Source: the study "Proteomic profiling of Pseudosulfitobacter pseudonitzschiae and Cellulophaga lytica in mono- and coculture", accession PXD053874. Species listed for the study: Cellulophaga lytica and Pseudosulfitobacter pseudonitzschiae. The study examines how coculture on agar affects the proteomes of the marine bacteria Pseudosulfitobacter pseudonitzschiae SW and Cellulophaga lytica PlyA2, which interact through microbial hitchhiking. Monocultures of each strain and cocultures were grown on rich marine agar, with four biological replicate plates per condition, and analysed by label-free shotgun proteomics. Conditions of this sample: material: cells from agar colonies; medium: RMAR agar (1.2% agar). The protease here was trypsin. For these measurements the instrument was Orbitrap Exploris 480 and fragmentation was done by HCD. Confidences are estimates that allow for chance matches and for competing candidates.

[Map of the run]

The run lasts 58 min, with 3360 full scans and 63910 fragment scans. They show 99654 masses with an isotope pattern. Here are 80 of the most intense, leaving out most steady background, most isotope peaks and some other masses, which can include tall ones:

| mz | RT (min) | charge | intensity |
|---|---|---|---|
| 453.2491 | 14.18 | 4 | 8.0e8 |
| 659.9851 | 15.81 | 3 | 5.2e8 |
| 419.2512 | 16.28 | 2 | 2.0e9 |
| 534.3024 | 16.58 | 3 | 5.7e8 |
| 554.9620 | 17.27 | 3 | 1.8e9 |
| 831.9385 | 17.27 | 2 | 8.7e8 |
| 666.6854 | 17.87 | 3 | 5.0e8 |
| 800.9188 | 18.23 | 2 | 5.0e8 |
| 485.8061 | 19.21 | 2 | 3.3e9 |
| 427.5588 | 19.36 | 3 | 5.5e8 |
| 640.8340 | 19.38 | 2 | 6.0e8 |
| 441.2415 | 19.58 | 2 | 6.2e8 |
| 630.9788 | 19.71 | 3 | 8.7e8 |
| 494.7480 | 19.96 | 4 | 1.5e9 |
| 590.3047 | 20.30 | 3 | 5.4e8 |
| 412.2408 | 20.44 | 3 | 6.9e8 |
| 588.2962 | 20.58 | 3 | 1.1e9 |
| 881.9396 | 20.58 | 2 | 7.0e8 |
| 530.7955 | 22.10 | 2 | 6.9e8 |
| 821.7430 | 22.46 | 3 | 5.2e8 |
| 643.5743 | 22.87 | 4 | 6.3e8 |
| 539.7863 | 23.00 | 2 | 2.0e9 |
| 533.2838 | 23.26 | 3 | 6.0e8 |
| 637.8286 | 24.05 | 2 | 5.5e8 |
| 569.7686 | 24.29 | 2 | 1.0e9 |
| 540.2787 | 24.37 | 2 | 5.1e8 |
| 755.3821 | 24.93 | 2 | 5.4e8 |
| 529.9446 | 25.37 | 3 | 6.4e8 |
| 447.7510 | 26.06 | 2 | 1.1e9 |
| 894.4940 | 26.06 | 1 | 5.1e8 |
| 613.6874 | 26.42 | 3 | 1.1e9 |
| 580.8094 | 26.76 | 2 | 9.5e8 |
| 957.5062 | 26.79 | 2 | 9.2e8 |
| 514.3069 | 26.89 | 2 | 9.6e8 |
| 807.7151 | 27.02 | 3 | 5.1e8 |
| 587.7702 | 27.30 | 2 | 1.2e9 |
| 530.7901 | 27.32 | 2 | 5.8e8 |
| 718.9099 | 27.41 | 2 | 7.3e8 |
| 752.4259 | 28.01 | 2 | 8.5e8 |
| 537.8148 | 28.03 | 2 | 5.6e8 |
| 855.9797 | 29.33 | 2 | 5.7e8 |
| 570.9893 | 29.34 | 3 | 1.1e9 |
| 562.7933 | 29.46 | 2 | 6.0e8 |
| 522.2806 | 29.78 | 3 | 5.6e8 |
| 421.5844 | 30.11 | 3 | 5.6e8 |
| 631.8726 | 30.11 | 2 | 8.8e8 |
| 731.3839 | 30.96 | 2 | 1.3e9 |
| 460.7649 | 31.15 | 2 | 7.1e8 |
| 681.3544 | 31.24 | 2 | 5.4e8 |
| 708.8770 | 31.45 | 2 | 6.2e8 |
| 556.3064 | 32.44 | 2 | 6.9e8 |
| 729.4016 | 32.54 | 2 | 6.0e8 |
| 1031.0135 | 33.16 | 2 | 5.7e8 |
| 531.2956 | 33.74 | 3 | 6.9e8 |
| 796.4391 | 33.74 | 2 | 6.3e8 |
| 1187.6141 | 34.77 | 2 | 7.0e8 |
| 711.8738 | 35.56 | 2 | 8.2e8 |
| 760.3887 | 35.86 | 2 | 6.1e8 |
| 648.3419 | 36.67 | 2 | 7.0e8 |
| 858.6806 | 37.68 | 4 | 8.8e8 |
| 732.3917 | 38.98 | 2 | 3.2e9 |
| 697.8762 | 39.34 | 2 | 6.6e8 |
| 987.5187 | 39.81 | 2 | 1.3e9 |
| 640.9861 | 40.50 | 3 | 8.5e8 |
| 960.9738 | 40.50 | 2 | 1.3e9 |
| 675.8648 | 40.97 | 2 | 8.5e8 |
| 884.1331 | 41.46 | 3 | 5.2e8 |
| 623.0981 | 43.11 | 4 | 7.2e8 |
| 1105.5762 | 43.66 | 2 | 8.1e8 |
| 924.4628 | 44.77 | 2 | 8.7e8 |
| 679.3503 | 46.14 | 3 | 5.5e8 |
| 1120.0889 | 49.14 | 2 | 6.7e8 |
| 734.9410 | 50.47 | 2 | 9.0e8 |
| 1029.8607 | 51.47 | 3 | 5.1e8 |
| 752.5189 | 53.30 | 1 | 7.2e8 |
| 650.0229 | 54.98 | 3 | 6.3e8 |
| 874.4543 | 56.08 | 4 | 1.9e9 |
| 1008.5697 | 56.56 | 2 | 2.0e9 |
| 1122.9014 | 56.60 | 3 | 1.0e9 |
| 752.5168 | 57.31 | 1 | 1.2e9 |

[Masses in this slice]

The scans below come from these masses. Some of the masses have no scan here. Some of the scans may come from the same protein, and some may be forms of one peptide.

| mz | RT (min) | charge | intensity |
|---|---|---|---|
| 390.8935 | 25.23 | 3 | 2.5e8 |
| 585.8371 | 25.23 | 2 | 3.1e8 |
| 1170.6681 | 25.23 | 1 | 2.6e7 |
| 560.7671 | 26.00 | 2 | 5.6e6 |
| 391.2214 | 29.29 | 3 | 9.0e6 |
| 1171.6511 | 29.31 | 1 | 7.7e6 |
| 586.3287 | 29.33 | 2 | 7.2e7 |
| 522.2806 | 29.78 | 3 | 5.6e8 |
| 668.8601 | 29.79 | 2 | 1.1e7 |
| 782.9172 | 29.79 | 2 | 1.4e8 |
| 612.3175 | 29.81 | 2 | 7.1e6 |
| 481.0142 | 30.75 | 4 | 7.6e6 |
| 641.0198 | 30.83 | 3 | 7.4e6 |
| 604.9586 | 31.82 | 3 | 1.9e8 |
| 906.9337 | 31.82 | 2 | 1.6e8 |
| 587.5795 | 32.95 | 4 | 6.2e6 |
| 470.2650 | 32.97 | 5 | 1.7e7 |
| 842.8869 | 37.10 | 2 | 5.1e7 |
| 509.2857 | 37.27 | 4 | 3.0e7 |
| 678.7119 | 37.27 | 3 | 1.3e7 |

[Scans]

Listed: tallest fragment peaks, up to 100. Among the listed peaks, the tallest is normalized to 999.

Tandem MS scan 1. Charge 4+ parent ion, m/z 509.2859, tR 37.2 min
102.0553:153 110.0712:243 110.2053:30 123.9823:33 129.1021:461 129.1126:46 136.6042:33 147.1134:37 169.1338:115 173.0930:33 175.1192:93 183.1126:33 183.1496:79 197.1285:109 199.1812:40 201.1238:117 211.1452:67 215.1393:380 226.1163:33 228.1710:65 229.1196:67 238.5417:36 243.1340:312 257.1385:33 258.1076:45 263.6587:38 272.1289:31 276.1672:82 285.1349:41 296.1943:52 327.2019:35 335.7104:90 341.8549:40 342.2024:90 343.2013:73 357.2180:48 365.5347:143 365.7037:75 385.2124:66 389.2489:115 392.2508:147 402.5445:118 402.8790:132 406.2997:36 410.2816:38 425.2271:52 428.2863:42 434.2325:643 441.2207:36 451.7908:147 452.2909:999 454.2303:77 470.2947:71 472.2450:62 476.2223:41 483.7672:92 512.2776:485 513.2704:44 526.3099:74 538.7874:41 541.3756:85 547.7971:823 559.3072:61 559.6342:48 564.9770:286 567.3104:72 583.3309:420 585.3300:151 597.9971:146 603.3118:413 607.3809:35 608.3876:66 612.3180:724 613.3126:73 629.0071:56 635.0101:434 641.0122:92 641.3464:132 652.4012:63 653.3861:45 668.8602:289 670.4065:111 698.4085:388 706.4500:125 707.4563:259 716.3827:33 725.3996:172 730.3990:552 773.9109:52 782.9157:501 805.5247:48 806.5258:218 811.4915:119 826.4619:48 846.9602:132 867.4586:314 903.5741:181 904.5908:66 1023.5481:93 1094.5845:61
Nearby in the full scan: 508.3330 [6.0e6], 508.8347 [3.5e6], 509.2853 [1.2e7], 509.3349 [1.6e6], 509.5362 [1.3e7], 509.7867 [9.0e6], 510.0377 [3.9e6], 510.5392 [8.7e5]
Candidate: IEVKDLLEAGVHFGHLTR
Confidence: 0.99
Annotation: 452.2909 b4-H2O, 547.7971 y10 2+, 612.3180 y11 2+, 434.2325 y7 2+, 730.3990 y6, 782.9157 y14 2+, 512.2776 y9 2+, 583.3309 y5, 603.3118 y11-H2O 2+, 698.4085 b6, 215.1393 a2, 867.4586 y7, 243.1340 b2, 668.8602 y12 2+, 564.9770 y15 3+, 110.0712 imm(H), 725.3996 y13 2+, 102.0553 imm(E), 585.3300 b5, 597.9971 y16 3+, 365.5347 y10 3+, 641.3464 y17 3+ isotope, 846.9602 y15 2+, 811.4915 b7, 201.1238 int EV-CO, 389.2489 y3, 175.1192 y1, 1023.5481 y9, 641.0122 y17 3+, 483.7672 y8 2+, 342.2024 b3, 276.1672 y2, 365.7037 y6 2+, 526.3099 y4, 567.3104 b5-H2O, 470.2947 b4, 229.1196 int EV, 228.1710 int VK, 1094.5845 y10, 773.9109 y14-H2O 2+, 425.2271 y7-H2O 2+, 129.1126 imm(R), 258.1076 int EAG, 285.1349 int HF, 538.7874 y10-H2O 2+, 341.8549 y9 3+, 263.6587 y4 2+, 257.1385 int HF-CO

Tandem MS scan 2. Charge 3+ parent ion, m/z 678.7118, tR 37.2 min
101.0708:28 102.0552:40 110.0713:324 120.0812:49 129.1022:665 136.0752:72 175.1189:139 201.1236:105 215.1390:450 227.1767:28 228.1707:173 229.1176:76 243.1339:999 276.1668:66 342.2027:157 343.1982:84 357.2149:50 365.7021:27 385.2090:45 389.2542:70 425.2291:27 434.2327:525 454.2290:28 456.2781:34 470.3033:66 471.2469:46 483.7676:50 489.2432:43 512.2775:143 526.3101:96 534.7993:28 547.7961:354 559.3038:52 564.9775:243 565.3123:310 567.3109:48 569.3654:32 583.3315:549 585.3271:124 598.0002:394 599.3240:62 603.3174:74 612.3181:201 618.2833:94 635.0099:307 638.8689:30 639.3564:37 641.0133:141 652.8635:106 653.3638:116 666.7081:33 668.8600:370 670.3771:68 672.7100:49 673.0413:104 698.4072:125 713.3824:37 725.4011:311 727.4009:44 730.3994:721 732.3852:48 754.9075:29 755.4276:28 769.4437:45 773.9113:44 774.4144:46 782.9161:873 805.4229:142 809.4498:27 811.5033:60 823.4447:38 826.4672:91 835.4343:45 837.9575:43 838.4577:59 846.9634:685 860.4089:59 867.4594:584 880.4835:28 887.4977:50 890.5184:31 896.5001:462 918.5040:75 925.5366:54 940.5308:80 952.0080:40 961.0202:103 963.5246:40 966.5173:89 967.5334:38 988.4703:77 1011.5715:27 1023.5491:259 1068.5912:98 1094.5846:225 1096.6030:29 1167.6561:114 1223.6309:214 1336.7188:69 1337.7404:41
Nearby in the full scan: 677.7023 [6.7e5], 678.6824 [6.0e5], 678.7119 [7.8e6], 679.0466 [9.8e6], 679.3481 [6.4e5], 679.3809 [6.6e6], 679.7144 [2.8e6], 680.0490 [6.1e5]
The same neutral mass as scan 1, at another charge and at about the same time. The peaks in common include scan 1's y11 2+, y12 2+, y13 2+, y14 2+, y15 2+, y15 3+, y16 3+ and y17 3+.
Candidate: IEVKDLLEAGVHFGHLTR
Confidence: 0.99
Annotation: 243.1339 b2, 782.9161 y14 2+, 730.3994 y6, 846.9634 y15 2+, 867.4594 y7, 583.3315 y5, 434.2327 y7 2+, 896.5001 y16 2+, 215.1390 a2, 598.0002 y16 3+, 668.8600 y12 2+, 547.7961 y10 2+, 110.0713 imm(H), 725.4011 y13 2+, 565.3123 y15 3+ isotope, 1023.5491 y9, 564.9775 y15 3+, 1094.5846 y10, 1223.6309 y11, 612.3181 y11 2+, 228.1707 int VK, 342.2027 b3, 512.2775 y9 2+, 641.0133 y17 3+, 175.1189 y1, 698.4072 b6, 585.3271 b5, 653.3638 b12 2+ isotope, 1167.6561 b11, 652.8635 b12 2+, 201.1236 int EV-CO, 673.0413 precursor-H2O 3+ isotope, 961.0202 y17 2+, 1068.5912 b10, 526.3101 y4, 343.1982 int VKD, 940.5308 b8, 229.1176 int EV, 603.3174 y11-H2O 2+, 389.2542 y3, 1336.7188 y12, 276.1668 y2, 838.4577 y15-NH3 2+, 887.4977 y16-H2O 2+, 357.2149 int EVK, 483.7676 y8 2+, 120.0812 imm(F), 672.7100 precursor-H2O 3+, 567.3109 b5-H2O, 471.2469 int DLLE, 774.4144 y14-H2O 2+ isotope, 773.9113 y14-H2O 2+, 837.9575 y15-H2O 2+, 952.0080 y17-H2O 2+, 102.0552 imm(E), 823.4447 b15 2+, 754.9075 b14 2+, 534.7993 b10 2+, 227.1767 int LL, 1011.5715 b9, 425.2291 y7-H2O 2+, 365.7021 y6 2+

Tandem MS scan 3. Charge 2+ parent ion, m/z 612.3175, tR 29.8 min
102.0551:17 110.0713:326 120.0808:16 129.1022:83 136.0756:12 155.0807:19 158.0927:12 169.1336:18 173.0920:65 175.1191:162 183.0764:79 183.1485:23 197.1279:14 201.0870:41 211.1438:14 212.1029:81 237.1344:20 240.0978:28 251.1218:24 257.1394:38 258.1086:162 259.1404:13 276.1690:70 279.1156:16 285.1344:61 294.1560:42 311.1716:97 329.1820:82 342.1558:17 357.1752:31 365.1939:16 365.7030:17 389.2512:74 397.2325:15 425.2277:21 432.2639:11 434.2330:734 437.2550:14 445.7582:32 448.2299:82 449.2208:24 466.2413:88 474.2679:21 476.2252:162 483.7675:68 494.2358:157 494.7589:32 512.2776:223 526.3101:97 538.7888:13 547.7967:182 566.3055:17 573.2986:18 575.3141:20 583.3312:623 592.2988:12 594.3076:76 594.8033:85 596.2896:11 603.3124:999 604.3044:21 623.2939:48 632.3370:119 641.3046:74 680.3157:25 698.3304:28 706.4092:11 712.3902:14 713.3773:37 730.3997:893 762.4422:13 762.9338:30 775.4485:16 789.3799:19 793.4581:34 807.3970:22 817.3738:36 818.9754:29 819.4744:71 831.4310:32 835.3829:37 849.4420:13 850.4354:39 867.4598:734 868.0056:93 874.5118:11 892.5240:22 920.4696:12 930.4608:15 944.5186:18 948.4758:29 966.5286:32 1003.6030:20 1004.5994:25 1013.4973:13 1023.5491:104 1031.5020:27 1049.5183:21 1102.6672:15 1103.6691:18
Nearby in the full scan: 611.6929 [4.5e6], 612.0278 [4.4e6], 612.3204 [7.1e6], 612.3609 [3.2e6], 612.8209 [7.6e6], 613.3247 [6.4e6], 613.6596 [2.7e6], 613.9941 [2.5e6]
Against scan 2, the neutral mass is about 810.49 Da lighter. Shared peaks include that scan's y6, y6 2+, y7, y7 2+, y8 2+, y9, y9 2+ and y10 2+.
Candidate: EAGVHFGHLTR
Confidence: 0.99
Annotation: 603.3124 precursor-H2O 2+, 730.3997 y6, 434.2330 y7 2+, 867.4598 y7, 583.3312 y5, 110.0713 imm(H), 512.2776 y9 2+, 547.7967 y10 2+, 175.1191 y1, 258.1086 b3, 476.2252 b5-H2O, 494.2358 b5, 1023.5491 y9, 526.3101 y4, 466.2413 a5, 329.1820 a4, 183.0764 b2-H2O, 389.2512 y3, 641.3046 b6, 276.1690 y2, 483.7675 y8 2+, 173.0920 a2, 285.1344 int HF, 623.2939 b6-H2O, 294.1560 int GVH, 201.0870 b2, 850.4354 y7-NH3, 257.1394 int HF-CO, 835.3829 b8, 713.3773 y6-NH3, 817.3738 b8-H2O, 966.5286 y8, 357.1752 b4, 948.4758 b9, 240.0978 b3-H2O, 698.3304 b7, 1031.5020 b10-H2O, 680.3157 b7-H2O, 425.2277 y7-H2O 2+, 1049.5183 b10, 237.1344 int VH, 342.1558 int HFG, 365.7030 y6 2+, 102.0551 a1, 566.3055 y5-NH3, 365.1939 int AGVH, 120.0808 imm(F), 930.4608 b9-H2O, 712.3902 y6-H2O, 538.7888 y10-H2O 2+, 849.4420 y7-H2O, 259.1404 y2-NH3, 920.4696 a9, 158.0927 y1-NH3

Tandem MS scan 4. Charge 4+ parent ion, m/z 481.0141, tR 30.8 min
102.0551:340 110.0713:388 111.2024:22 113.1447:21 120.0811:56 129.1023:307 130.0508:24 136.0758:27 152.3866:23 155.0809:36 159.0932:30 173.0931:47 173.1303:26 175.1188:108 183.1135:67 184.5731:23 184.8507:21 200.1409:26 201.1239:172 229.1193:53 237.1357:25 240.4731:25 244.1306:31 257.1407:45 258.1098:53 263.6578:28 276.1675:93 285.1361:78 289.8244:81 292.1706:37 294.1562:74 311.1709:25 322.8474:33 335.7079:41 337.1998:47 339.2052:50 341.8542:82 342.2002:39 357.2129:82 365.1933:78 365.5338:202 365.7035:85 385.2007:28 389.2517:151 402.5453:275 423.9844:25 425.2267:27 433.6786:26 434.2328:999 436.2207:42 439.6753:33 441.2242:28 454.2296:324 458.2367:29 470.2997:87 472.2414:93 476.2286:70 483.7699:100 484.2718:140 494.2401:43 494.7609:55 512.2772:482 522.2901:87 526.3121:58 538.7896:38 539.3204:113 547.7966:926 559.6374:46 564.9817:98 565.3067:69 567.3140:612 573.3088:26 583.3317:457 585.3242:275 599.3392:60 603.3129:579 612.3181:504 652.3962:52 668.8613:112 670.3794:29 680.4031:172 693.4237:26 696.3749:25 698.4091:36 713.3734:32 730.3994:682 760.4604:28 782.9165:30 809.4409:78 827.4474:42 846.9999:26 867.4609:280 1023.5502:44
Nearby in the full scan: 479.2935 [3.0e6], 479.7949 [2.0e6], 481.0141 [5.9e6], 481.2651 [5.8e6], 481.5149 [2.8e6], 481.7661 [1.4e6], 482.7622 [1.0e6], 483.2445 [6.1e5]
Against scan 2, this peptide measures about 113.09 Da lighter. Shared peaks include scan 2's y8 2+, y9, y9 2+, y10 2+, y11 2+, y12 2+, y14 2+ and y15 3+. Shifted by that mass: that scan's b3 to 229.1193 (b2 here), b5 to 472.2414 (b4 here), b6 to 585.3242 (b5 here), b8 to 827.4474 (b7 here).
Candidate: EVKDLLEAGVHFGHLTR
Confidence: 0.99
Annotation: 434.2328 y7 2+, 547.7966 y10 2+, 730.3994 y6, 567.3140 b5-H2O, 603.3129 y11-H2O 2+, 612.3181 y11 2+, 512.2772 y9 2+, 583.3317 y5, 110.0713 imm(H), 102.0551 a1, 454.2296 b4-H2O, 867.4609 y7, 585.3242 b5, 365.5338 y10 3+, 680.4031 b6-H2O, 201.1239 a2, 389.2517 y3, 668.8613 y12 2+, 175.1188 y1, 483.7699 y8 2+, 564.9817 y15 3+, 276.1675 y2, 472.2414 b4, 470.2997 int KDLL, 365.7035 y6 2+, 341.8542 y9 3+, 357.2129 b3, 289.8244 y7 3+, 365.1933 int AGVH, 285.1361 int HF, 809.4409 b7-H2O, 294.1562 int GVH, 526.3121 y4, 120.0811 imm(F), 258.1098 int EAG, 229.1193 b2, 339.2052 b3-H2O, 257.1407 int HF-CO, 1023.5502 y9, 827.4474 b7, 342.2002 int DLL, 538.7896 y10-H2O 2+, 292.1706 y5 2+, 698.4091 b6, 322.8474 y8 3+, 713.3734 y6-NH3, 244.1306 int KD, 782.9165 y14 2+, 263.6578 y4 2+, 441.2242 int GVHF, 425.2267 y7-H2O 2+, 423.9844 y15 4+, 237.1357 int VH

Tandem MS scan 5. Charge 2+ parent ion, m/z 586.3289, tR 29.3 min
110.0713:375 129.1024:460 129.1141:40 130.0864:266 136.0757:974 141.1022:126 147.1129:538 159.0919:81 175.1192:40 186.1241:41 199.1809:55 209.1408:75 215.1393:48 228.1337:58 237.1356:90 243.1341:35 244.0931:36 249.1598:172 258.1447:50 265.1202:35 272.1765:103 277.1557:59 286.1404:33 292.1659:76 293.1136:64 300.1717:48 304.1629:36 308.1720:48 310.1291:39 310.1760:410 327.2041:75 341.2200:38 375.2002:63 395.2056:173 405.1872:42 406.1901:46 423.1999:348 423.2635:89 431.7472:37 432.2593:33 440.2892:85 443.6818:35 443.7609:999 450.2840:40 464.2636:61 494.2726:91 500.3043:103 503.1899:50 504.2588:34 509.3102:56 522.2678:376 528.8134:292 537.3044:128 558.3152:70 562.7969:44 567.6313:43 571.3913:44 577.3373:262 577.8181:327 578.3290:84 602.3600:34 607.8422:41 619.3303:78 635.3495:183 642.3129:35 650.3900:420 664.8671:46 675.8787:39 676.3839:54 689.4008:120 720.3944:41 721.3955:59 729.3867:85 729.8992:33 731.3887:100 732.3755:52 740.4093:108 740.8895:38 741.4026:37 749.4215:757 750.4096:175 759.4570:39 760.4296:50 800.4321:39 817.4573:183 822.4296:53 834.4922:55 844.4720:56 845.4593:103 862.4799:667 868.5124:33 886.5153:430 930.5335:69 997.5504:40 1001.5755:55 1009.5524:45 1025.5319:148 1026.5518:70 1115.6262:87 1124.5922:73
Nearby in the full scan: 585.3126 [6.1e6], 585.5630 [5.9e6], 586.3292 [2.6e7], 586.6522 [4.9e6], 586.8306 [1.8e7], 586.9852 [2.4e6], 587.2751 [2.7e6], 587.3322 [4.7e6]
Candidate: N(deam)GIHVINLYK
Confidence: 0.99
Annotation: 443.7609 y7 2+, 136.0757 imm(Y), 862.4799 b8, 147.1129 y1, 129.1024 y1-H2O, 886.5153 y7, 650.3900 y5, 310.1760 y2, 522.2678 b5, 110.0713 imm(H), 423.1999 b4, 577.8181 precursor-NH3 2+, 528.8134 y9 2+, 130.0864 y1-NH3, 635.3495 b6, 395.2056 a4, 249.1598 int LY-CO, 1025.5319 b9, 537.3044 y4, 500.3043 y8 2+, 845.4593 b8-NH3, 731.3887 b7-H2O, 494.2726 a5, 237.1356 int HV, 423.2635 y3, 440.2892 int VINL, 292.1659 y2-H2O, 209.1408 int HV-CO, 327.2041 int VIN, 375.2002 b7 2+, 464.2636 int HVIN, 277.1557 int LY, 228.1337 int IN, 844.4720 b8-H2O, 732.3755 b7-NH3, 258.1447 a3, 308.1720 int GIH, 405.1872 b4-H2O, 997.5504 a9, 341.2200 int INL, 431.7472 b8 2+, 504.2588 b5-H2O, 286.1404 b3

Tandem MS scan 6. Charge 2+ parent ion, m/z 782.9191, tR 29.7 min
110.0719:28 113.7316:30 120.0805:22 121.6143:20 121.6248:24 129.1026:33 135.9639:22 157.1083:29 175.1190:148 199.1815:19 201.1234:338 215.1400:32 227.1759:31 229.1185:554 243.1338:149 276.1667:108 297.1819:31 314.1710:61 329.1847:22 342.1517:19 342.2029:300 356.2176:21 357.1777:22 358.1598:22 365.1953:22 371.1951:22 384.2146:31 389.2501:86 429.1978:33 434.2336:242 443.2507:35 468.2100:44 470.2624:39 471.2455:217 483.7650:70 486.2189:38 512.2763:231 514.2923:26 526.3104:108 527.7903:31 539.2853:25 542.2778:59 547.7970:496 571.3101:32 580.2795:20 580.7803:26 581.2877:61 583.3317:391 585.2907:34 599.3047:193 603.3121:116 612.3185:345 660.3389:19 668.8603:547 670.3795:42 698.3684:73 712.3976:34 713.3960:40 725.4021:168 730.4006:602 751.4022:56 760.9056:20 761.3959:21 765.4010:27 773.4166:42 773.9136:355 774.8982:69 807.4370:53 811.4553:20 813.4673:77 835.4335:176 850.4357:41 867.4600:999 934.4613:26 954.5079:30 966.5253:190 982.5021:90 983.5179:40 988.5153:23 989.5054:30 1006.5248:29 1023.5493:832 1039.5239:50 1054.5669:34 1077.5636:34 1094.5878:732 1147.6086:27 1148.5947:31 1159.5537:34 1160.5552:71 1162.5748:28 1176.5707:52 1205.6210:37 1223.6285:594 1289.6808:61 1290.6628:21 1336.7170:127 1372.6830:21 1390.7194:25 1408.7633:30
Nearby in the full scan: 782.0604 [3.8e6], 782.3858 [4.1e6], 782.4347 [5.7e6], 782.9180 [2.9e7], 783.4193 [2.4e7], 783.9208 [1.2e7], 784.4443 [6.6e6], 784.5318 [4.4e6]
Compared with scan 3, this peptide measures about 341.20 Da heavier. Shared peaks include that scan's y6, y7, y7 2+, y8, y8 2+, y9, y9 2+ and y10 2+. Moved by the same mass: scan 3's b2 to 542.2778 (b5 here), b3 to 599.3047 (b6 here), b4 to 698.3684 (b7 here), b5 to 835.4335 (b8 here), b6 to 982.5021 (b9 here).
Candidate: DLLEAGVHFGHLTR
Confidence: 0.99
Annotation: 867.4600 y7, 1023.5493 y9, 1094.5878 y10, 730.4006 y6, 1223.6285 y11, 229.1185 b2, 668.8603 y12 2+, 547.7970 y10 2+, 583.3317 y5, 773.9136 precursor-H2O 2+, 612.3185 y11 2+, 201.1234 a2, 342.2029 b3, 434.2336 y7 2+, 512.2763 y9 2+, 471.2455 b4, 599.3047 b6, 966.5253 y8, 835.4335 b8, 725.4021 y13 2+, 243.1338 int LE, 175.1190 y1, 1336.7170 y12, 603.3121 y11-H2O 2+, 276.1667 y2, 526.3104 y4, 982.5021 b9, 389.2501 y3, 698.3684 b7, 483.7650 y8 2+, 314.1710 int LEA, 581.2877 b6-H2O, 542.2778 b5, 807.4370 a8, 1176.5707 b11, 1039.5239 b10, 670.3795 a7, 850.4357 y7-NH3, 1205.6210 y11-H2O, 443.2507 a4, 1077.5636 y10-NH3, 571.3101 a6, 215.1400 int LT, 227.1759 int LL, 954.5079 a9, 157.1083 y1-H2O, 1006.5248 y9-NH3, 110.0719 imm(H), 539.2853 y10-NH3 2+, 1390.7194 b13, 371.1951 int LEAG, 365.1953 int AGVH, 357.1777 int EAGV, 120.0805 imm(F), 356.2176 int LLE, 199.1815 int LL-CO

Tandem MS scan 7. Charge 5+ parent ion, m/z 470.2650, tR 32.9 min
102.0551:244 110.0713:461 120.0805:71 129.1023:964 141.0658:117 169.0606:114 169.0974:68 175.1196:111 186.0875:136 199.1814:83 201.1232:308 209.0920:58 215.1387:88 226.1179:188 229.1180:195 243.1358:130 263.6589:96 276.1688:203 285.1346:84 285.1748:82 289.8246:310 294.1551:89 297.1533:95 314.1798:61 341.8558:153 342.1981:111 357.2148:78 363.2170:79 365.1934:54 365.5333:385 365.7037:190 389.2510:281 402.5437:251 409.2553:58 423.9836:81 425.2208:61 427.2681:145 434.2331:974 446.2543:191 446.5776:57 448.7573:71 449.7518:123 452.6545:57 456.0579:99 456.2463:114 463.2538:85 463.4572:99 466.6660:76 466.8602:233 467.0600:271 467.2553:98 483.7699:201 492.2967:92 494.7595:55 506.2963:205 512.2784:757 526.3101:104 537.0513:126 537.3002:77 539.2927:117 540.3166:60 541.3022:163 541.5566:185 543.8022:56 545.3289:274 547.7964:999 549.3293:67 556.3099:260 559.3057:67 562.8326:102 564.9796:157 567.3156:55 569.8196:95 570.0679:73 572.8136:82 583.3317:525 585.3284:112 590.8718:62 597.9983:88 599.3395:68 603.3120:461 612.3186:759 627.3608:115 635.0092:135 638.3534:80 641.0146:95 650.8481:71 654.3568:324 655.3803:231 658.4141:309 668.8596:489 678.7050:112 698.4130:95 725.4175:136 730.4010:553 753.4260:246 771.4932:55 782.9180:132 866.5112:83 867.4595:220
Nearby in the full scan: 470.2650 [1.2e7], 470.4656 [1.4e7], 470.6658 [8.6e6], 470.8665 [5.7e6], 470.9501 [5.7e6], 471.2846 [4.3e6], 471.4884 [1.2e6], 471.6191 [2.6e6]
Relative to scan 1, this peptide measures about 313.17 Da heavier. The peaks in common include that scan's y10 2+, y10 3+, y11 2+, y12 2+, y14 2+, y15 3+, y16 3+ and y17 3+. Shifted by that mass: that scan's b2 to 556.3099 (b5 here), b3 to 655.3803 (b6 here).
Candidate: ANKIEVKDLLEAGVHFGHLTR
Confidence: 0.99
Annotation: 547.7964 y10 2+, 434.2331 y7 2+, 612.3186 y11 2+, 512.2784 y9 2+, 730.4010 y6, 583.3317 y5, 668.8596 y12 2+, 603.3120 y11-H2O 2+, 110.0713 imm(H), 365.5333 y10 3+, 289.8246 y7 3+, 201.1232 int EV-CO, 389.2510 y3, 467.0600 precursor-NH3 5+ isotope, 556.3099 b5, 102.0551 imm(E), 466.8602 precursor-NH3 5+, 655.3803 b6, 867.4595 y7, 506.2963 b9 2+, 276.1688 y2, 483.7699 y8 2+, 229.1180 int EV, 365.7037 y6 2+, 564.9796 y15 3+, 341.8558 y9 3+, 427.2681 b4, 186.0875 b2, 782.9180 y14 2+, 243.1358 int IE, 449.7518 b8 2+, 627.3608 b11 2+, 169.0606 b2-NH3, 678.7050 y18 3+, 175.1196 y1, 526.3101 y4, 562.8326 b10 2+, 456.0579 y20 5+, 263.6589 y4 2+, 641.0146 y17 3+, 297.1533 b3-NH3, 294.1551 int GVH, 597.9983 y16 3+, 215.1387 int LT, 285.1346 int HF, 638.3534 b6-NH3, 357.2148 int EVK, 466.6660 precursor-H2O 5+, 120.0805 imm(F), 314.1798 b3, 409.2553 b4-H2O, 365.1934 int AGVH

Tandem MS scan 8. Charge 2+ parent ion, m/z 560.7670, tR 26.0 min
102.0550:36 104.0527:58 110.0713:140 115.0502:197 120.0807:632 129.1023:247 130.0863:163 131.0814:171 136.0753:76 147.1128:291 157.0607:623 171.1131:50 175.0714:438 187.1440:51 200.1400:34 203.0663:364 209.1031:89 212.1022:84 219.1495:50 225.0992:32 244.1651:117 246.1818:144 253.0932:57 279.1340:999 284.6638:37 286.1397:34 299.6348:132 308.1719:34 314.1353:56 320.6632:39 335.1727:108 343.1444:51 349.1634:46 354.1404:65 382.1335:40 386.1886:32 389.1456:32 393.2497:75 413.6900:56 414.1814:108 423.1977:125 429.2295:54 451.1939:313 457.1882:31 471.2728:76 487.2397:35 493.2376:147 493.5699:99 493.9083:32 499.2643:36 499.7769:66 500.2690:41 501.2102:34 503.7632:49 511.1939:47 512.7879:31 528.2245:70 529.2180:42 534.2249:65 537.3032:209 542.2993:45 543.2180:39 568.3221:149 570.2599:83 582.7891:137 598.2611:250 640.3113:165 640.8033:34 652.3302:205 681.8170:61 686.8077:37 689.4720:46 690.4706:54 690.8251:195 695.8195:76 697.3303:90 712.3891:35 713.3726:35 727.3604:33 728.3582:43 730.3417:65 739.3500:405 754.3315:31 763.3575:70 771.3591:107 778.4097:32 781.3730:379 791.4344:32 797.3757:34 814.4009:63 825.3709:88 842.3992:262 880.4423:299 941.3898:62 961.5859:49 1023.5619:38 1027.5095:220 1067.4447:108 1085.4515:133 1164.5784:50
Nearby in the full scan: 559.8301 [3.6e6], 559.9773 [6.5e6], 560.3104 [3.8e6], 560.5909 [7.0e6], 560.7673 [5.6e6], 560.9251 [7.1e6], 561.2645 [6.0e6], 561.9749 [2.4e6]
Candidate: KWNPNMAPY
Confidence: 0.90
Annotation: 279.1340 y2, 842.3992 b7, 640.3113 b5, 771.3591 b6, 825.3709 b7-NH3, 136.0753 imm(Y), 814.4009 a7, 104.0527 imm(M), 429.2295 b3, 320.6632 b5 2+, 386.1886 b6 2+, 754.3315 b6-NH3

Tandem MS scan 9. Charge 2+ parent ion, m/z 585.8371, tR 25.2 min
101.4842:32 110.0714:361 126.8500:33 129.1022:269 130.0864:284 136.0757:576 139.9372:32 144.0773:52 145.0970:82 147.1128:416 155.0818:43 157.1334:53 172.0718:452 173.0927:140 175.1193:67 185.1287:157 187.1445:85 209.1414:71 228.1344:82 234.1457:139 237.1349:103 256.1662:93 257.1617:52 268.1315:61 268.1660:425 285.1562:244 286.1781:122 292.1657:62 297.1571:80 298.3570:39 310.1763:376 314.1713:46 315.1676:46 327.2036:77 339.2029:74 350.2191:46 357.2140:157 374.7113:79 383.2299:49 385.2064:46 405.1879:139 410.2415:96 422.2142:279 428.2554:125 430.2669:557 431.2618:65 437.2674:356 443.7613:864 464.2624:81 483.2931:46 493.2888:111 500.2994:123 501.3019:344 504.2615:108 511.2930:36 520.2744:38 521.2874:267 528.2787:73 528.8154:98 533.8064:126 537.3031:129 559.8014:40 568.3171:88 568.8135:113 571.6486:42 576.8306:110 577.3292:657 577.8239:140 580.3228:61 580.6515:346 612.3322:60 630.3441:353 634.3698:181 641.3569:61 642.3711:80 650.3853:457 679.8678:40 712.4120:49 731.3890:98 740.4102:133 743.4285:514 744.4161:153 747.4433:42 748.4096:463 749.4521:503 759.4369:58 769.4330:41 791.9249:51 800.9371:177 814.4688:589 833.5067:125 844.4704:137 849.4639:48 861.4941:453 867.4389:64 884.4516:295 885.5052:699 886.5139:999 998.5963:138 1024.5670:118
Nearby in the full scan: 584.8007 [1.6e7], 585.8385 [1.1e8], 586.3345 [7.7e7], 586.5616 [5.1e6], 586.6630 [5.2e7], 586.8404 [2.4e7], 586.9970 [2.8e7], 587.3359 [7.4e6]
Compared with scan 5, this peptide measures about 0.98 Da lighter. The peaks in common include that scan's y1, y2, y4, y5, y7, y7 2+, y8 2+ and y9 2+. Moved by the same mass, divided by the ion's charge: that scan's b3 to 285.1562, b4 to 422.2142, b5 to 521.2874, b6 to 634.3698, b7 2+ to 374.7113.
Candidate: NGIHVINLYK
Confidence: 0.99
Annotation: 886.5139 y7, 443.7613 y7 2+, 136.0757 imm(Y), 749.4521 y6, 748.4096 b7, 650.3853 y5, 861.4941 b8, 172.0718 b2, 147.1128 y1, 310.1763 y2, 110.0714 imm(H), 130.0864 y1-NH3, 422.2142 b4, 129.1022 y1-H2O, 521.2874 b5, 285.1562 b3, 634.3698 b6, 405.1879 b4-NH3, 844.4704 b8-NH3, 537.3031 y4, 500.2994 y8 2+, 1024.5670 b9, 493.2888 a5, 576.8306 precursor-H2O 2+, 504.2615 b5-NH3, 237.1349 int HV, 731.3890 b7-NH3, 528.8154 y9 2+, 228.1344 int IN, 464.2624 int HVIN, 374.7113 b7 2+, 327.2036 int VIN, 209.1414 int HV-CO, 292.1657 y2-H2O, 268.1315 b3-NH3, 144.0773 a2, 257.1617 a3, 350.2191 int IHV, 520.2744 y4-NH3

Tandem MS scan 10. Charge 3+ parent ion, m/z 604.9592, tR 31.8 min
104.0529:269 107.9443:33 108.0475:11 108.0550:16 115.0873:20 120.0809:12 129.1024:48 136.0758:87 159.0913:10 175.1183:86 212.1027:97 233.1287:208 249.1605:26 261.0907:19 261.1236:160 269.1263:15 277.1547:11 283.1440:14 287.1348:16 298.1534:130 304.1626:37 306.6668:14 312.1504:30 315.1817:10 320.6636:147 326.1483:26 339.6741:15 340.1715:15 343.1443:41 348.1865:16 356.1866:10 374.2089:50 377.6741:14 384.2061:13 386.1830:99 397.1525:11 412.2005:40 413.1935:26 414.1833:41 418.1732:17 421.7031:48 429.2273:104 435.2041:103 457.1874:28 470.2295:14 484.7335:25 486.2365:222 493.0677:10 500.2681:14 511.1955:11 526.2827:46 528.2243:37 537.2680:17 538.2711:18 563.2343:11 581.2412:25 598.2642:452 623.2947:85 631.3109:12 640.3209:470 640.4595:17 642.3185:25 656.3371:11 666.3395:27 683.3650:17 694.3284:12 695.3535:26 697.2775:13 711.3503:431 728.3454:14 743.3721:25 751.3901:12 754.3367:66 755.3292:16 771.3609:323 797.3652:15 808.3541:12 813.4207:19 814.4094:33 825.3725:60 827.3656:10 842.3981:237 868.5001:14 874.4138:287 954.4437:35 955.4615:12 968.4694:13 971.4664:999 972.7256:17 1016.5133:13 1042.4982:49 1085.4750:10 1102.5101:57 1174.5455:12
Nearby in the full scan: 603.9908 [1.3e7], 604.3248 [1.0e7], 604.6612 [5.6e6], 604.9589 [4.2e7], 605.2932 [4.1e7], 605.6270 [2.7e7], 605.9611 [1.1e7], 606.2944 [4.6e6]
Against scan 8, this peptide measures about 692.34 Da heavier. The peaks in common include scan 8's b3, b5, b5 2+, b6, b6 2+ and b7. Moved by the same mass: that scan's y2 to 971.4664 (y7 here).
Candidate: KWNPNMAPYIYMER
Confidence: 0.99
Annotation: 971.4664 y7, 640.3209 b5, 598.2642 y4, 711.3503 y5, 771.3609 b6, 874.4138 y6, 104.0529 imm(M), 842.3981 b7, 486.2365 y7 2+, 233.1287 int PY-CO, 261.1236 int PY, 320.6636 b5 2+, 298.1534 b2-NH3, 429.2273 b3, 435.2041 y3, 386.1830 b6 2+, 212.1027 int NP, 136.0758 imm(Y), 175.1183 y1, 623.2947 b5-NH3, 754.3367 b6-NH3, 825.3725 b7-NH3, 1102.5101 b9, 374.2089 int PYI, 1042.4982 y8, 421.7031 b7 2+, 526.2827 b4, 414.1833 int PNMA, 343.1443 int PNM, 412.2005 b3-NH3, 304.1626 y2, 954.4437 y7-NH3, 312.1504 b5-NH3 2+, 457.1874 int NPNM, 413.1935 b7-NH3 2+, 249.1605 int YI-CO, 326.1483 int NPN, 581.2412 y4-NH3, 261.0907 int ME, 537.2680 int PYIY, 418.1732 y3-NH3, 287.1348 y2-NH3, 377.6741 b6-NH3 2+, 470.2295 b8 2+, 694.3284 y5-NH3, 277.1547 int YI, 315.1817 b2, 159.0913 imm(W)

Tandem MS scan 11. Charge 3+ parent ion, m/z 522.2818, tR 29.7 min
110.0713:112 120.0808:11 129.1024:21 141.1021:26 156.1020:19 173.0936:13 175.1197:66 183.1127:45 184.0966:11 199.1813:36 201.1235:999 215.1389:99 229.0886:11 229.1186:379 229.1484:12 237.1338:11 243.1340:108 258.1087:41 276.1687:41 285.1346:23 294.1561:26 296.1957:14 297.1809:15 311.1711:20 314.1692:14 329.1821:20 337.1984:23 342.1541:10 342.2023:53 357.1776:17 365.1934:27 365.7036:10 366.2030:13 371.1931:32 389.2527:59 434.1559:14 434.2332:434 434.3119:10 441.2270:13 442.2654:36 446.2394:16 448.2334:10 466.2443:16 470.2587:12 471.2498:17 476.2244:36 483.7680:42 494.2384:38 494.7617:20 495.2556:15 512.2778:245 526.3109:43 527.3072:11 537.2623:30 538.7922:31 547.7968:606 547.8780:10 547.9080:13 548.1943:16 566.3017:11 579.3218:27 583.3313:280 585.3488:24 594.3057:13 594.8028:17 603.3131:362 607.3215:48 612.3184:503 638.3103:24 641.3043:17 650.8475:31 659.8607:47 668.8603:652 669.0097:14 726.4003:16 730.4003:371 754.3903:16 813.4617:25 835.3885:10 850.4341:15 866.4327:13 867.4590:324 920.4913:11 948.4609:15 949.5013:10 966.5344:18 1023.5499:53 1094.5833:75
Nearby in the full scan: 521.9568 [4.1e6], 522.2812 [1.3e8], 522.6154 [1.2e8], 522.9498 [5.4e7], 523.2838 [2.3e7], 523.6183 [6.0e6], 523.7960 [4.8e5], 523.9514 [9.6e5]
The same neutral mass as scan 6, in a different charge state and at about the same time. Shared peaks include scan 6's y8, y8 2+, y9, y9 2+, y10, y10 2+, y11 2+ and y12 2+.
Candidate: DLLEAGVHFGHLTR
Confidence: 0.99
Annotation: 201.1235 a2, 668.8603 y12 2+, 547.7968 y10 2+, 612.3184 y11 2+, 434.2332 y7 2+, 229.1186 b2, 730.4003 y6, 603.3131 y11-H2O 2+, 867.4590 y7, 583.3313 y5, 512.2778 y9 2+, 110.0713 imm(H), 243.1340 int LE, 215.1389 int LT, 1094.5833 y10, 175.1197 y1, 389.2527 y3, 342.2023 b3, 1023.5499 y9, 659.8607 y12-H2O 2+, 526.3109 y4, 483.7680 y8 2+, 258.1087 int EAG, 276.1687 y2, 371.1931 int LEAG, 538.7922 y10-H2O 2+, 365.1934 int AGVH, 294.1561 int GVH, 285.1346 int HF, 966.5344 y8, 471.2498 b4, 357.1776 int EAGV, 446.2394 y12 3+, 850.4341 y7-NH3, 314.1692 int LEA, 441.2270 int GVHF, 566.3017 y5-NH3, 237.1338 int VH, 120.0808 imm(F), 342.1541 int HFG, 949.5013 y8-NH3, 365.7036 y6 2+

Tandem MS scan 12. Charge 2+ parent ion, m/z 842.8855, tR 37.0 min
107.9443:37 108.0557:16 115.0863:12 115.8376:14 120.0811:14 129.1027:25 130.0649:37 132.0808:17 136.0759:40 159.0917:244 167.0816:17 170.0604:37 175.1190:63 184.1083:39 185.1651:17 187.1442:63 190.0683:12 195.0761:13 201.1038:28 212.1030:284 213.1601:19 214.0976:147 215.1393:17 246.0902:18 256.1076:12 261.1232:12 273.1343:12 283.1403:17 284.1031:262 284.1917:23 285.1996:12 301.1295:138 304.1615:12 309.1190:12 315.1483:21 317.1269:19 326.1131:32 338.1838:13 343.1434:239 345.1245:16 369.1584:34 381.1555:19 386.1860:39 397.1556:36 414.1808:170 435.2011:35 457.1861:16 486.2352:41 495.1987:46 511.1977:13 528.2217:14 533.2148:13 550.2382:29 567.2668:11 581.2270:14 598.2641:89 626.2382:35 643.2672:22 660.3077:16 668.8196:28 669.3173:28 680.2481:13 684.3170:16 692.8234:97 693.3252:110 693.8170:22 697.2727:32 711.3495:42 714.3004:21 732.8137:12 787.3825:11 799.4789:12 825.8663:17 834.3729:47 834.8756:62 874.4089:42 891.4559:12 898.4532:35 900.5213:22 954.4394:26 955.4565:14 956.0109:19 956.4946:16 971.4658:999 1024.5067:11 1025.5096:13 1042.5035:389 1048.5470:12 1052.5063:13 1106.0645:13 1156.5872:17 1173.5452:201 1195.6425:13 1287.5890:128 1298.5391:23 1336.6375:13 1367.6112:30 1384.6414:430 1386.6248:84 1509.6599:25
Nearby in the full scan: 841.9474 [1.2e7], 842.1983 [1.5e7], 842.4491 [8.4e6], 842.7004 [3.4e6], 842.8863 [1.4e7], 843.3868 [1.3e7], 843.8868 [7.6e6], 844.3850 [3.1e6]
Relative to scan 10, this peptide measures about 128.10 Da lighter. Recurring here: that scan's y2, y3, y4, y5, y6, y7, y7 2+ and y8. Shifted by that mass: that scan's b3 to 301.1295 (b2 here), b6 to 643.2672 (b5 here), b7 to 714.3004 (b6 here).
Candidate: WNPNMAPYIYMER
Confidence: 0.99
Annotation: 971.4658 y7, 1384.6414 y11, 1042.5035 y8, 212.1030 int NP, 284.1031 b2-NH3, 159.0917 imm(W), 343.1434 int PNM, 1173.5452 y9, 414.1808 int PNMA, 301.1295 b2, 1287.5890 y10, 693.3252 y11 2+ isotope, 692.8234 y11 2+, 598.2641 y4, 175.1190 y1, 834.8756 precursor-NH3 2+ isotope, 834.3729 precursor-NH3 2+, 495.1987 b4-NH3, 711.3495 y5, 874.4089 y6, 486.2352 y7 2+, 136.0759 imm(Y), 184.1083 int NP-CO, 626.2382 b5-NH3, 435.2011 y3, 697.2727 b6-NH3, 1367.6112 y11-NH3, 954.4394 y7-NH3, 643.2672 b5, 714.3004 b6, 381.1555 b3-NH3, 317.1269 int NMA, 246.0902 int NM, 684.3170 y11-NH3 2+, 457.1861 int NPNM, 261.1232 int PY, 273.1343 a2, 304.1615 y2

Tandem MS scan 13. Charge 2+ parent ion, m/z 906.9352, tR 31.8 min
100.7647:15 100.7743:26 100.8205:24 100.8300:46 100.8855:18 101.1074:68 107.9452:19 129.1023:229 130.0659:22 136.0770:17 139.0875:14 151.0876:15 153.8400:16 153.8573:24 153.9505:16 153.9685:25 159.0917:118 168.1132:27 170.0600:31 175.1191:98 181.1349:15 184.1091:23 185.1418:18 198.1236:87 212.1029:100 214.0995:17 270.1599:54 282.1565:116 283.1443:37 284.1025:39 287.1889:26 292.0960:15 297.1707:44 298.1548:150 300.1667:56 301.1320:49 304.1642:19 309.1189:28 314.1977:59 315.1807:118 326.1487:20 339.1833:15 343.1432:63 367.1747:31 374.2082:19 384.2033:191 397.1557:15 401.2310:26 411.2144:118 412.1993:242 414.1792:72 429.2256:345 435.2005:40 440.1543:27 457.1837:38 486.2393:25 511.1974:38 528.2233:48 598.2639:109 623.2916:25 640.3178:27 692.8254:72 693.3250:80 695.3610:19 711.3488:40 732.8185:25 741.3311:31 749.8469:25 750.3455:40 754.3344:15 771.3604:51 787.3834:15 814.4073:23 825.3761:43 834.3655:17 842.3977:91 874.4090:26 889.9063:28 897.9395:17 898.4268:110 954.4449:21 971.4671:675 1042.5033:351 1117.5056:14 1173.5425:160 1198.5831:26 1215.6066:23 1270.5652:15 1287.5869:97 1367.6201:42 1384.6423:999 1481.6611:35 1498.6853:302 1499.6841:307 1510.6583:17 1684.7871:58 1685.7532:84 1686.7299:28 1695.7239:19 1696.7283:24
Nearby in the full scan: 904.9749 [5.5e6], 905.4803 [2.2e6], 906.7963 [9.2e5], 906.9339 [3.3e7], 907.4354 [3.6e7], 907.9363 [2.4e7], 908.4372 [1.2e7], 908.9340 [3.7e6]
Same neutral mass as scan 10, at another charge and at about the same time. The peaks in common include that scan's y2, y3, y4, y5, y6, y7, y7 2+ and y8.
Candidate: KWNPNMAPYIYMER
Confidence: 0.99
Annotation: 1384.6423 y11, 971.4671 y7, 1042.5033 y8, 429.2256 b3, 1499.6841 y12 isotope, 1498.6853 y12, 412.1993 b3-NH3, 1173.5425 y9, 298.1548 b2-NH3, 159.0917 imm(W), 411.2144 b3-H2O, 315.1807 b2, 898.4268 precursor-NH3 2+, 598.2639 y4, 212.1029 int NP, 175.1191 y1, 1287.5869 y10, 842.3977 b7, 693.3250 y11 2+ isotope, 414.1792 int PNMA, 692.8254 y11 2+, 101.1074 a1, 343.1432 int PNM, 771.3604 b6, 301.1320 int WN, 297.1707 b2-H2O, 825.3761 b7-NH3, 1367.6201 y11-NH3, 711.3488 y5, 750.3455 y12 2+ isotope, 435.2005 y3, 457.1837 int NPNM, 1481.6611 y12-NH3, 741.3311 y12-NH3 2+, 640.3178 b5, 401.2310 a3, 874.4090 y6, 1198.5831 b10-NH3, 287.1889 a2, 749.8469 y12 2+, 623.2916 b5-NH3, 486.2393 y7 2+, 184.1091 int NP-CO, 814.4073 a7, 1215.6066 b10, 954.4449 y7-NH3, 326.1487 int NPN, 304.1642 y2, 374.2082 int PYI, 136.0770 imm(Y), 834.3655 y13-NH3 2+, 897.9395 precursor-H2O 2+, 754.3344 b6-NH3, 1270.5652 y10-NH3

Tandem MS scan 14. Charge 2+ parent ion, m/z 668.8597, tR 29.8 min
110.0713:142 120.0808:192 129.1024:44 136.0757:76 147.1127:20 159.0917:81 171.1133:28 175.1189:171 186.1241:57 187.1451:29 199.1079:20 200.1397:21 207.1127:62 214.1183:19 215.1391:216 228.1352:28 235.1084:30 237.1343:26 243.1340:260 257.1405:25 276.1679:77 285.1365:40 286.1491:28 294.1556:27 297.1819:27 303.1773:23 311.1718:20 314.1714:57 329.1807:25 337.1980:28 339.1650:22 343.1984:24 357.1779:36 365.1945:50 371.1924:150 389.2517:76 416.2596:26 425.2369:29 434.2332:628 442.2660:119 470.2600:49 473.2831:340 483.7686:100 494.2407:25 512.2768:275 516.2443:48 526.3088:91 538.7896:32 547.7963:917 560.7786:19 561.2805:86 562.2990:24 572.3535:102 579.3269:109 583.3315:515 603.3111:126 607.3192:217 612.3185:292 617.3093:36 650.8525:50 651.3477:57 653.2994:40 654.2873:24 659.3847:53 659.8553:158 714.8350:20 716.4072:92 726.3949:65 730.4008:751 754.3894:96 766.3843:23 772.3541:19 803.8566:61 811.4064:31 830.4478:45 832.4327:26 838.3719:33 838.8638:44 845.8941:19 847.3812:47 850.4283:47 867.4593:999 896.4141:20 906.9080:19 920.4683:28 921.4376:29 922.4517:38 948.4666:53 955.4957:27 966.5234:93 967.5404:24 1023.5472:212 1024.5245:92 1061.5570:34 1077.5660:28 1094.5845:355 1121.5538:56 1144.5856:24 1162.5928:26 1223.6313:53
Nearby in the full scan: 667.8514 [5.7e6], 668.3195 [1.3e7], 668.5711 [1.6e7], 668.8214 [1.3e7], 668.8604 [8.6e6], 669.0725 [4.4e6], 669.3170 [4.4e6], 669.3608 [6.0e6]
Relative to scan 3, this peptide measures about 113.08 Da heavier. The peaks in common include scan 3's y6, y7, y7 2+, y8, y8 2+, y9, y9 2+ and y10 2+. Shifted by that mass: scan 3's b2 to 314.1714 (b3 here), b3 to 371.1924 (b4 here), b4 to 470.2600 (b5 here), b5 to 607.3192 (b6 here), b6 to 754.3894 (b7 here).
Candidate: LEAGVHFGHLTR
Confidence: 0.99
Annotation: 867.4593 y7, 547.7963 y10 2+, 730.4008 y6, 434.2332 y7 2+, 583.3315 y5, 1094.5845 y10, 612.3185 y11 2+, 512.2768 y9 2+, 243.1340 b2, 607.3192 b6, 215.1391 a2, 1023.5472 y9, 120.0808 imm(F), 175.1189 y1, 659.8553 precursor-H2O 2+, 371.1924 b4, 110.0713 imm(H), 603.3111 y11-H2O 2+, 442.2660 a5, 579.3269 a6, 483.7686 y8 2+, 754.3894 b7, 966.5234 y8, 526.3088 y4, 276.1679 y2, 389.2517 y3, 726.3949 a7, 314.1714 b3, 1223.6313 y11, 948.4666 b9, 365.1945 int AGVH, 470.2600 b5, 850.4283 y7-NH3, 285.1365 int HF, 357.1779 int EAGV, 1061.5570 b10, 538.7896 y10-H2O 2+, 811.4064 b8, 1077.5660 y10-NH3, 228.1352 int AGV, 920.4683 a9, 294.1556 int GVH, 237.1343 int VH, 1162.5928 b11, 257.1405 int HF-CO, 1144.5856 b11-H2O, 343.1984 a4

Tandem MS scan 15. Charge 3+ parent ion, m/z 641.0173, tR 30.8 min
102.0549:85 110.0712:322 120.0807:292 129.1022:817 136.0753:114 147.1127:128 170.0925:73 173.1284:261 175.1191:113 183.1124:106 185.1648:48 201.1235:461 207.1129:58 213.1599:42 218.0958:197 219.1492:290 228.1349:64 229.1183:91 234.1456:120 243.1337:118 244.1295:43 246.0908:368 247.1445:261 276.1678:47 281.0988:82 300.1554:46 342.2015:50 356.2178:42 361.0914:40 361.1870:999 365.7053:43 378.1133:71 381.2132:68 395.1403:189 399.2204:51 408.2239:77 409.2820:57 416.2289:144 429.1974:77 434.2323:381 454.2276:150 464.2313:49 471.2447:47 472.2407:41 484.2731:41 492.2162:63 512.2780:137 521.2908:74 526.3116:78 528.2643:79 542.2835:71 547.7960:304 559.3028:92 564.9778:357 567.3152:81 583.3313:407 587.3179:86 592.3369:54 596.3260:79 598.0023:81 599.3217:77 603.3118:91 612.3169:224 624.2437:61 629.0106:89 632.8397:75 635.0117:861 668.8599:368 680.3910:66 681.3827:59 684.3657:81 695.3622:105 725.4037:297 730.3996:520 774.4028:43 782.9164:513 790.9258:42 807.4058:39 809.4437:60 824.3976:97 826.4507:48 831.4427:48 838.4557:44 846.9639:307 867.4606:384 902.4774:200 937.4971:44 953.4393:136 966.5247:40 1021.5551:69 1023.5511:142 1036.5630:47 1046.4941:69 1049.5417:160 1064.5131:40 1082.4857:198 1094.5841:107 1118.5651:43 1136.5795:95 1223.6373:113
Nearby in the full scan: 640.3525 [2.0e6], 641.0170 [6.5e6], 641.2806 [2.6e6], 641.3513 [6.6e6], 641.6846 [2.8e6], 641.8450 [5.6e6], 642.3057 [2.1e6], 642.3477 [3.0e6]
Same neutral mass as scan 4, in a different charge state and at about the same time. Shared peaks include that scan's y7 2+, y9, y9 2+, y10 2+, y11 2+, y12 2+, y14 2+ and y15 3+.
Candidate: EVKDLLEAGVHFGHLTR
Confidence: 0.99
Annotation: 635.0117 precursor-H2O 3+, 730.3996 y6, 782.9164 y14 2+, 201.1235 a2, 583.3313 y5, 867.4606 y7, 434.2323 y7 2+, 668.8599 y12 2+, 564.9778 y15 3+, 110.0712 imm(H), 846.9639 y15 2+, 547.7960 y10 2+, 725.4037 y13 2+, 120.0807 imm(F), 612.3169 y11 2+, 454.2276 b4-H2O, 1023.5511 y9, 512.2780 y9 2+, 243.1337 int LE, 1223.6373 y11, 175.1191 y1, 1094.5841 y10, 229.1183 b2, 603.3118 y11-H2O 2+, 587.3179 b11-H2O 2+, 102.0549 a1, 598.0023 y16 3+, 567.3152 b5-H2O, 596.3260 b11 2+, 526.3116 y4, 680.3910 b6-H2O, 228.1349 int AGV, 809.4437 b7-H2O, 681.3827 b6-NH3, 342.2015 int DLL, 471.2447 int DLLE, 276.1678 y2, 1036.5630 b10-H2O, 937.4971 b9-H2O, 838.4557 y15-NH3 2+, 774.4028 y14-NH3 2+, 244.1295 int KD, 365.7053 y6 2+, 356.2178 int LLE, 472.2407 b4, 966.5247 y8

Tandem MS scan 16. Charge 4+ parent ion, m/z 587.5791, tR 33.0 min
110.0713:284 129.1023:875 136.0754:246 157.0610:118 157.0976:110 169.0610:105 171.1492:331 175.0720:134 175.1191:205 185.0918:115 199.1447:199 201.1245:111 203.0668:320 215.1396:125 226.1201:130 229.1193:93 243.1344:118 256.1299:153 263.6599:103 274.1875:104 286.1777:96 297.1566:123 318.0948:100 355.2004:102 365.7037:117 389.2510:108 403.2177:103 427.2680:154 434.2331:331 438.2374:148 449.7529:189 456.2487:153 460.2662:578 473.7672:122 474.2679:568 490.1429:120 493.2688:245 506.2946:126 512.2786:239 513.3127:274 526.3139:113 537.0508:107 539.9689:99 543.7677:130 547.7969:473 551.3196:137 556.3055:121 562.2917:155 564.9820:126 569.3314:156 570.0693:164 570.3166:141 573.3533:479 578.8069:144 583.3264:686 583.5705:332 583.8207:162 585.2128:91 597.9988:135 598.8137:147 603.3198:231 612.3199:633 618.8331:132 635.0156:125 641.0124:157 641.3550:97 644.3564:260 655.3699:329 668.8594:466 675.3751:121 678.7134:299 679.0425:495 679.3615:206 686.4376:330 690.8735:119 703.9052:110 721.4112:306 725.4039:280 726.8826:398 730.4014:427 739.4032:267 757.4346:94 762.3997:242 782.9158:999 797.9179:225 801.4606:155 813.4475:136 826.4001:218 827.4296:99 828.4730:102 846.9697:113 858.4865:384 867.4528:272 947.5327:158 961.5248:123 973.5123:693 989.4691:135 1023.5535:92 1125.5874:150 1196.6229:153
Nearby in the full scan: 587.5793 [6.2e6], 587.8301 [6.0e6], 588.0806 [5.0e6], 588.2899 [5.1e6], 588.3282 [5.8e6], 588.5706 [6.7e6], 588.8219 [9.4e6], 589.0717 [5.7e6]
Same neutral mass as scan 7, at another charge and at about the same time. Recurring here: scan 7's y10 2+, y11 2+, y12 2+, y14 2+, y15 3+, y16 3+, y17 3+ and y18 3+.
Candidate: ANKIEVKDLLEAGVHFGHLTR
Confidence: 0.99
Annotation: 782.9158 y14 2+, 583.3264 y5, 612.3199 y11 2+, 679.0425 y18 3+ isotope, 547.7969 y10 2+, 668.8594 y12 2+, 730.4014 y6, 434.2331 y7 2+, 655.3699 b6, 721.4112 y19 3+, 678.7134 y18 3+, 110.0713 imm(H), 725.4039 y13 2+, 867.4528 y7, 512.2786 y9 2+, 603.3198 y11-H2O 2+, 175.1191 y1, 449.7529 b8 2+, 641.0124 y17 3+, 427.2680 b4, 597.9988 y16 3+, 564.9820 y15 3+, 506.2946 b9 2+, 297.1566 b3-NH3, 556.3055 b5, 365.7037 y6 2+, 526.3139 y4, 846.9697 y15 2+, 389.2510 y3, 169.0610 b2-NH3, 263.6599 y4 2+, 539.9689 b15 3+, 1023.5535 y9

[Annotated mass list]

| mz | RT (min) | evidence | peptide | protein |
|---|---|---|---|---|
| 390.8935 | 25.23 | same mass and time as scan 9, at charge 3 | NGIHVINLYK | rpsB |
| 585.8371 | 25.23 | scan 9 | NGIHVINLYK | rpsB |
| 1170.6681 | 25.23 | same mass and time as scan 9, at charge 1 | NGIHVINLYK | rpsB |
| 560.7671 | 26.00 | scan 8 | KWNPNMAPY | rpsB |
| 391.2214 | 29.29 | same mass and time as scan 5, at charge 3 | N(deam)GIHVINLYK | rpsB |
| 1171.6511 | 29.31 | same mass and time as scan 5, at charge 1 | N(deam)GIHVINLYK | rpsB |
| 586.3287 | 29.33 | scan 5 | N(deam)GIHVINLYK | rpsB |
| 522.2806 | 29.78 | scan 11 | DLLEAGVHFGHLTR | rpsB |
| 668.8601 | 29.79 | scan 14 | LEAGVHFGHLTR | rpsB |
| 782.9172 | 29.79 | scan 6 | DLLEAGVHFGHLTR | rpsB |
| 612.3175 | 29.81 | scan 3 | EAGVHFGHLTR | rpsB |
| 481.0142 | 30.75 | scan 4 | EVKDLLEAGVHFGHLTR | rpsB |
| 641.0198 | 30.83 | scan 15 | EVKDLLEAGVHFGHLTR | rpsB |
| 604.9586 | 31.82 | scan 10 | KWNPNMAPYIYMER | rpsB |
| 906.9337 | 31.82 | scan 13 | KWNPNMAPYIYMER | rpsB |
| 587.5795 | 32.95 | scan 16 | ANKIEVKDLLEAGVHFGHLTR | rpsB |
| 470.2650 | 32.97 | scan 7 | ANKIEVKDLLEAGVHFGHLTR | rpsB |
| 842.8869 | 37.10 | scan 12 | WNPNMAPYIYMER | rpsB |
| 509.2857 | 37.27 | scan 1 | IEVKDLLEAGVHFGHLTR | rpsB |
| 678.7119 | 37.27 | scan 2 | IEVKDLLEAGVHFGHLTR | rpsB |

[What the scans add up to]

- Scans 1, 2, 3, 4, 5, 6, 7, 8, 9, 10, 11, 12, 13, 14, 15 and 16: 10 peptides of Small ribosomal subunit protein uS2 (rpsB, F0RC28). These scans cover residues 2-46 of its 340 residues.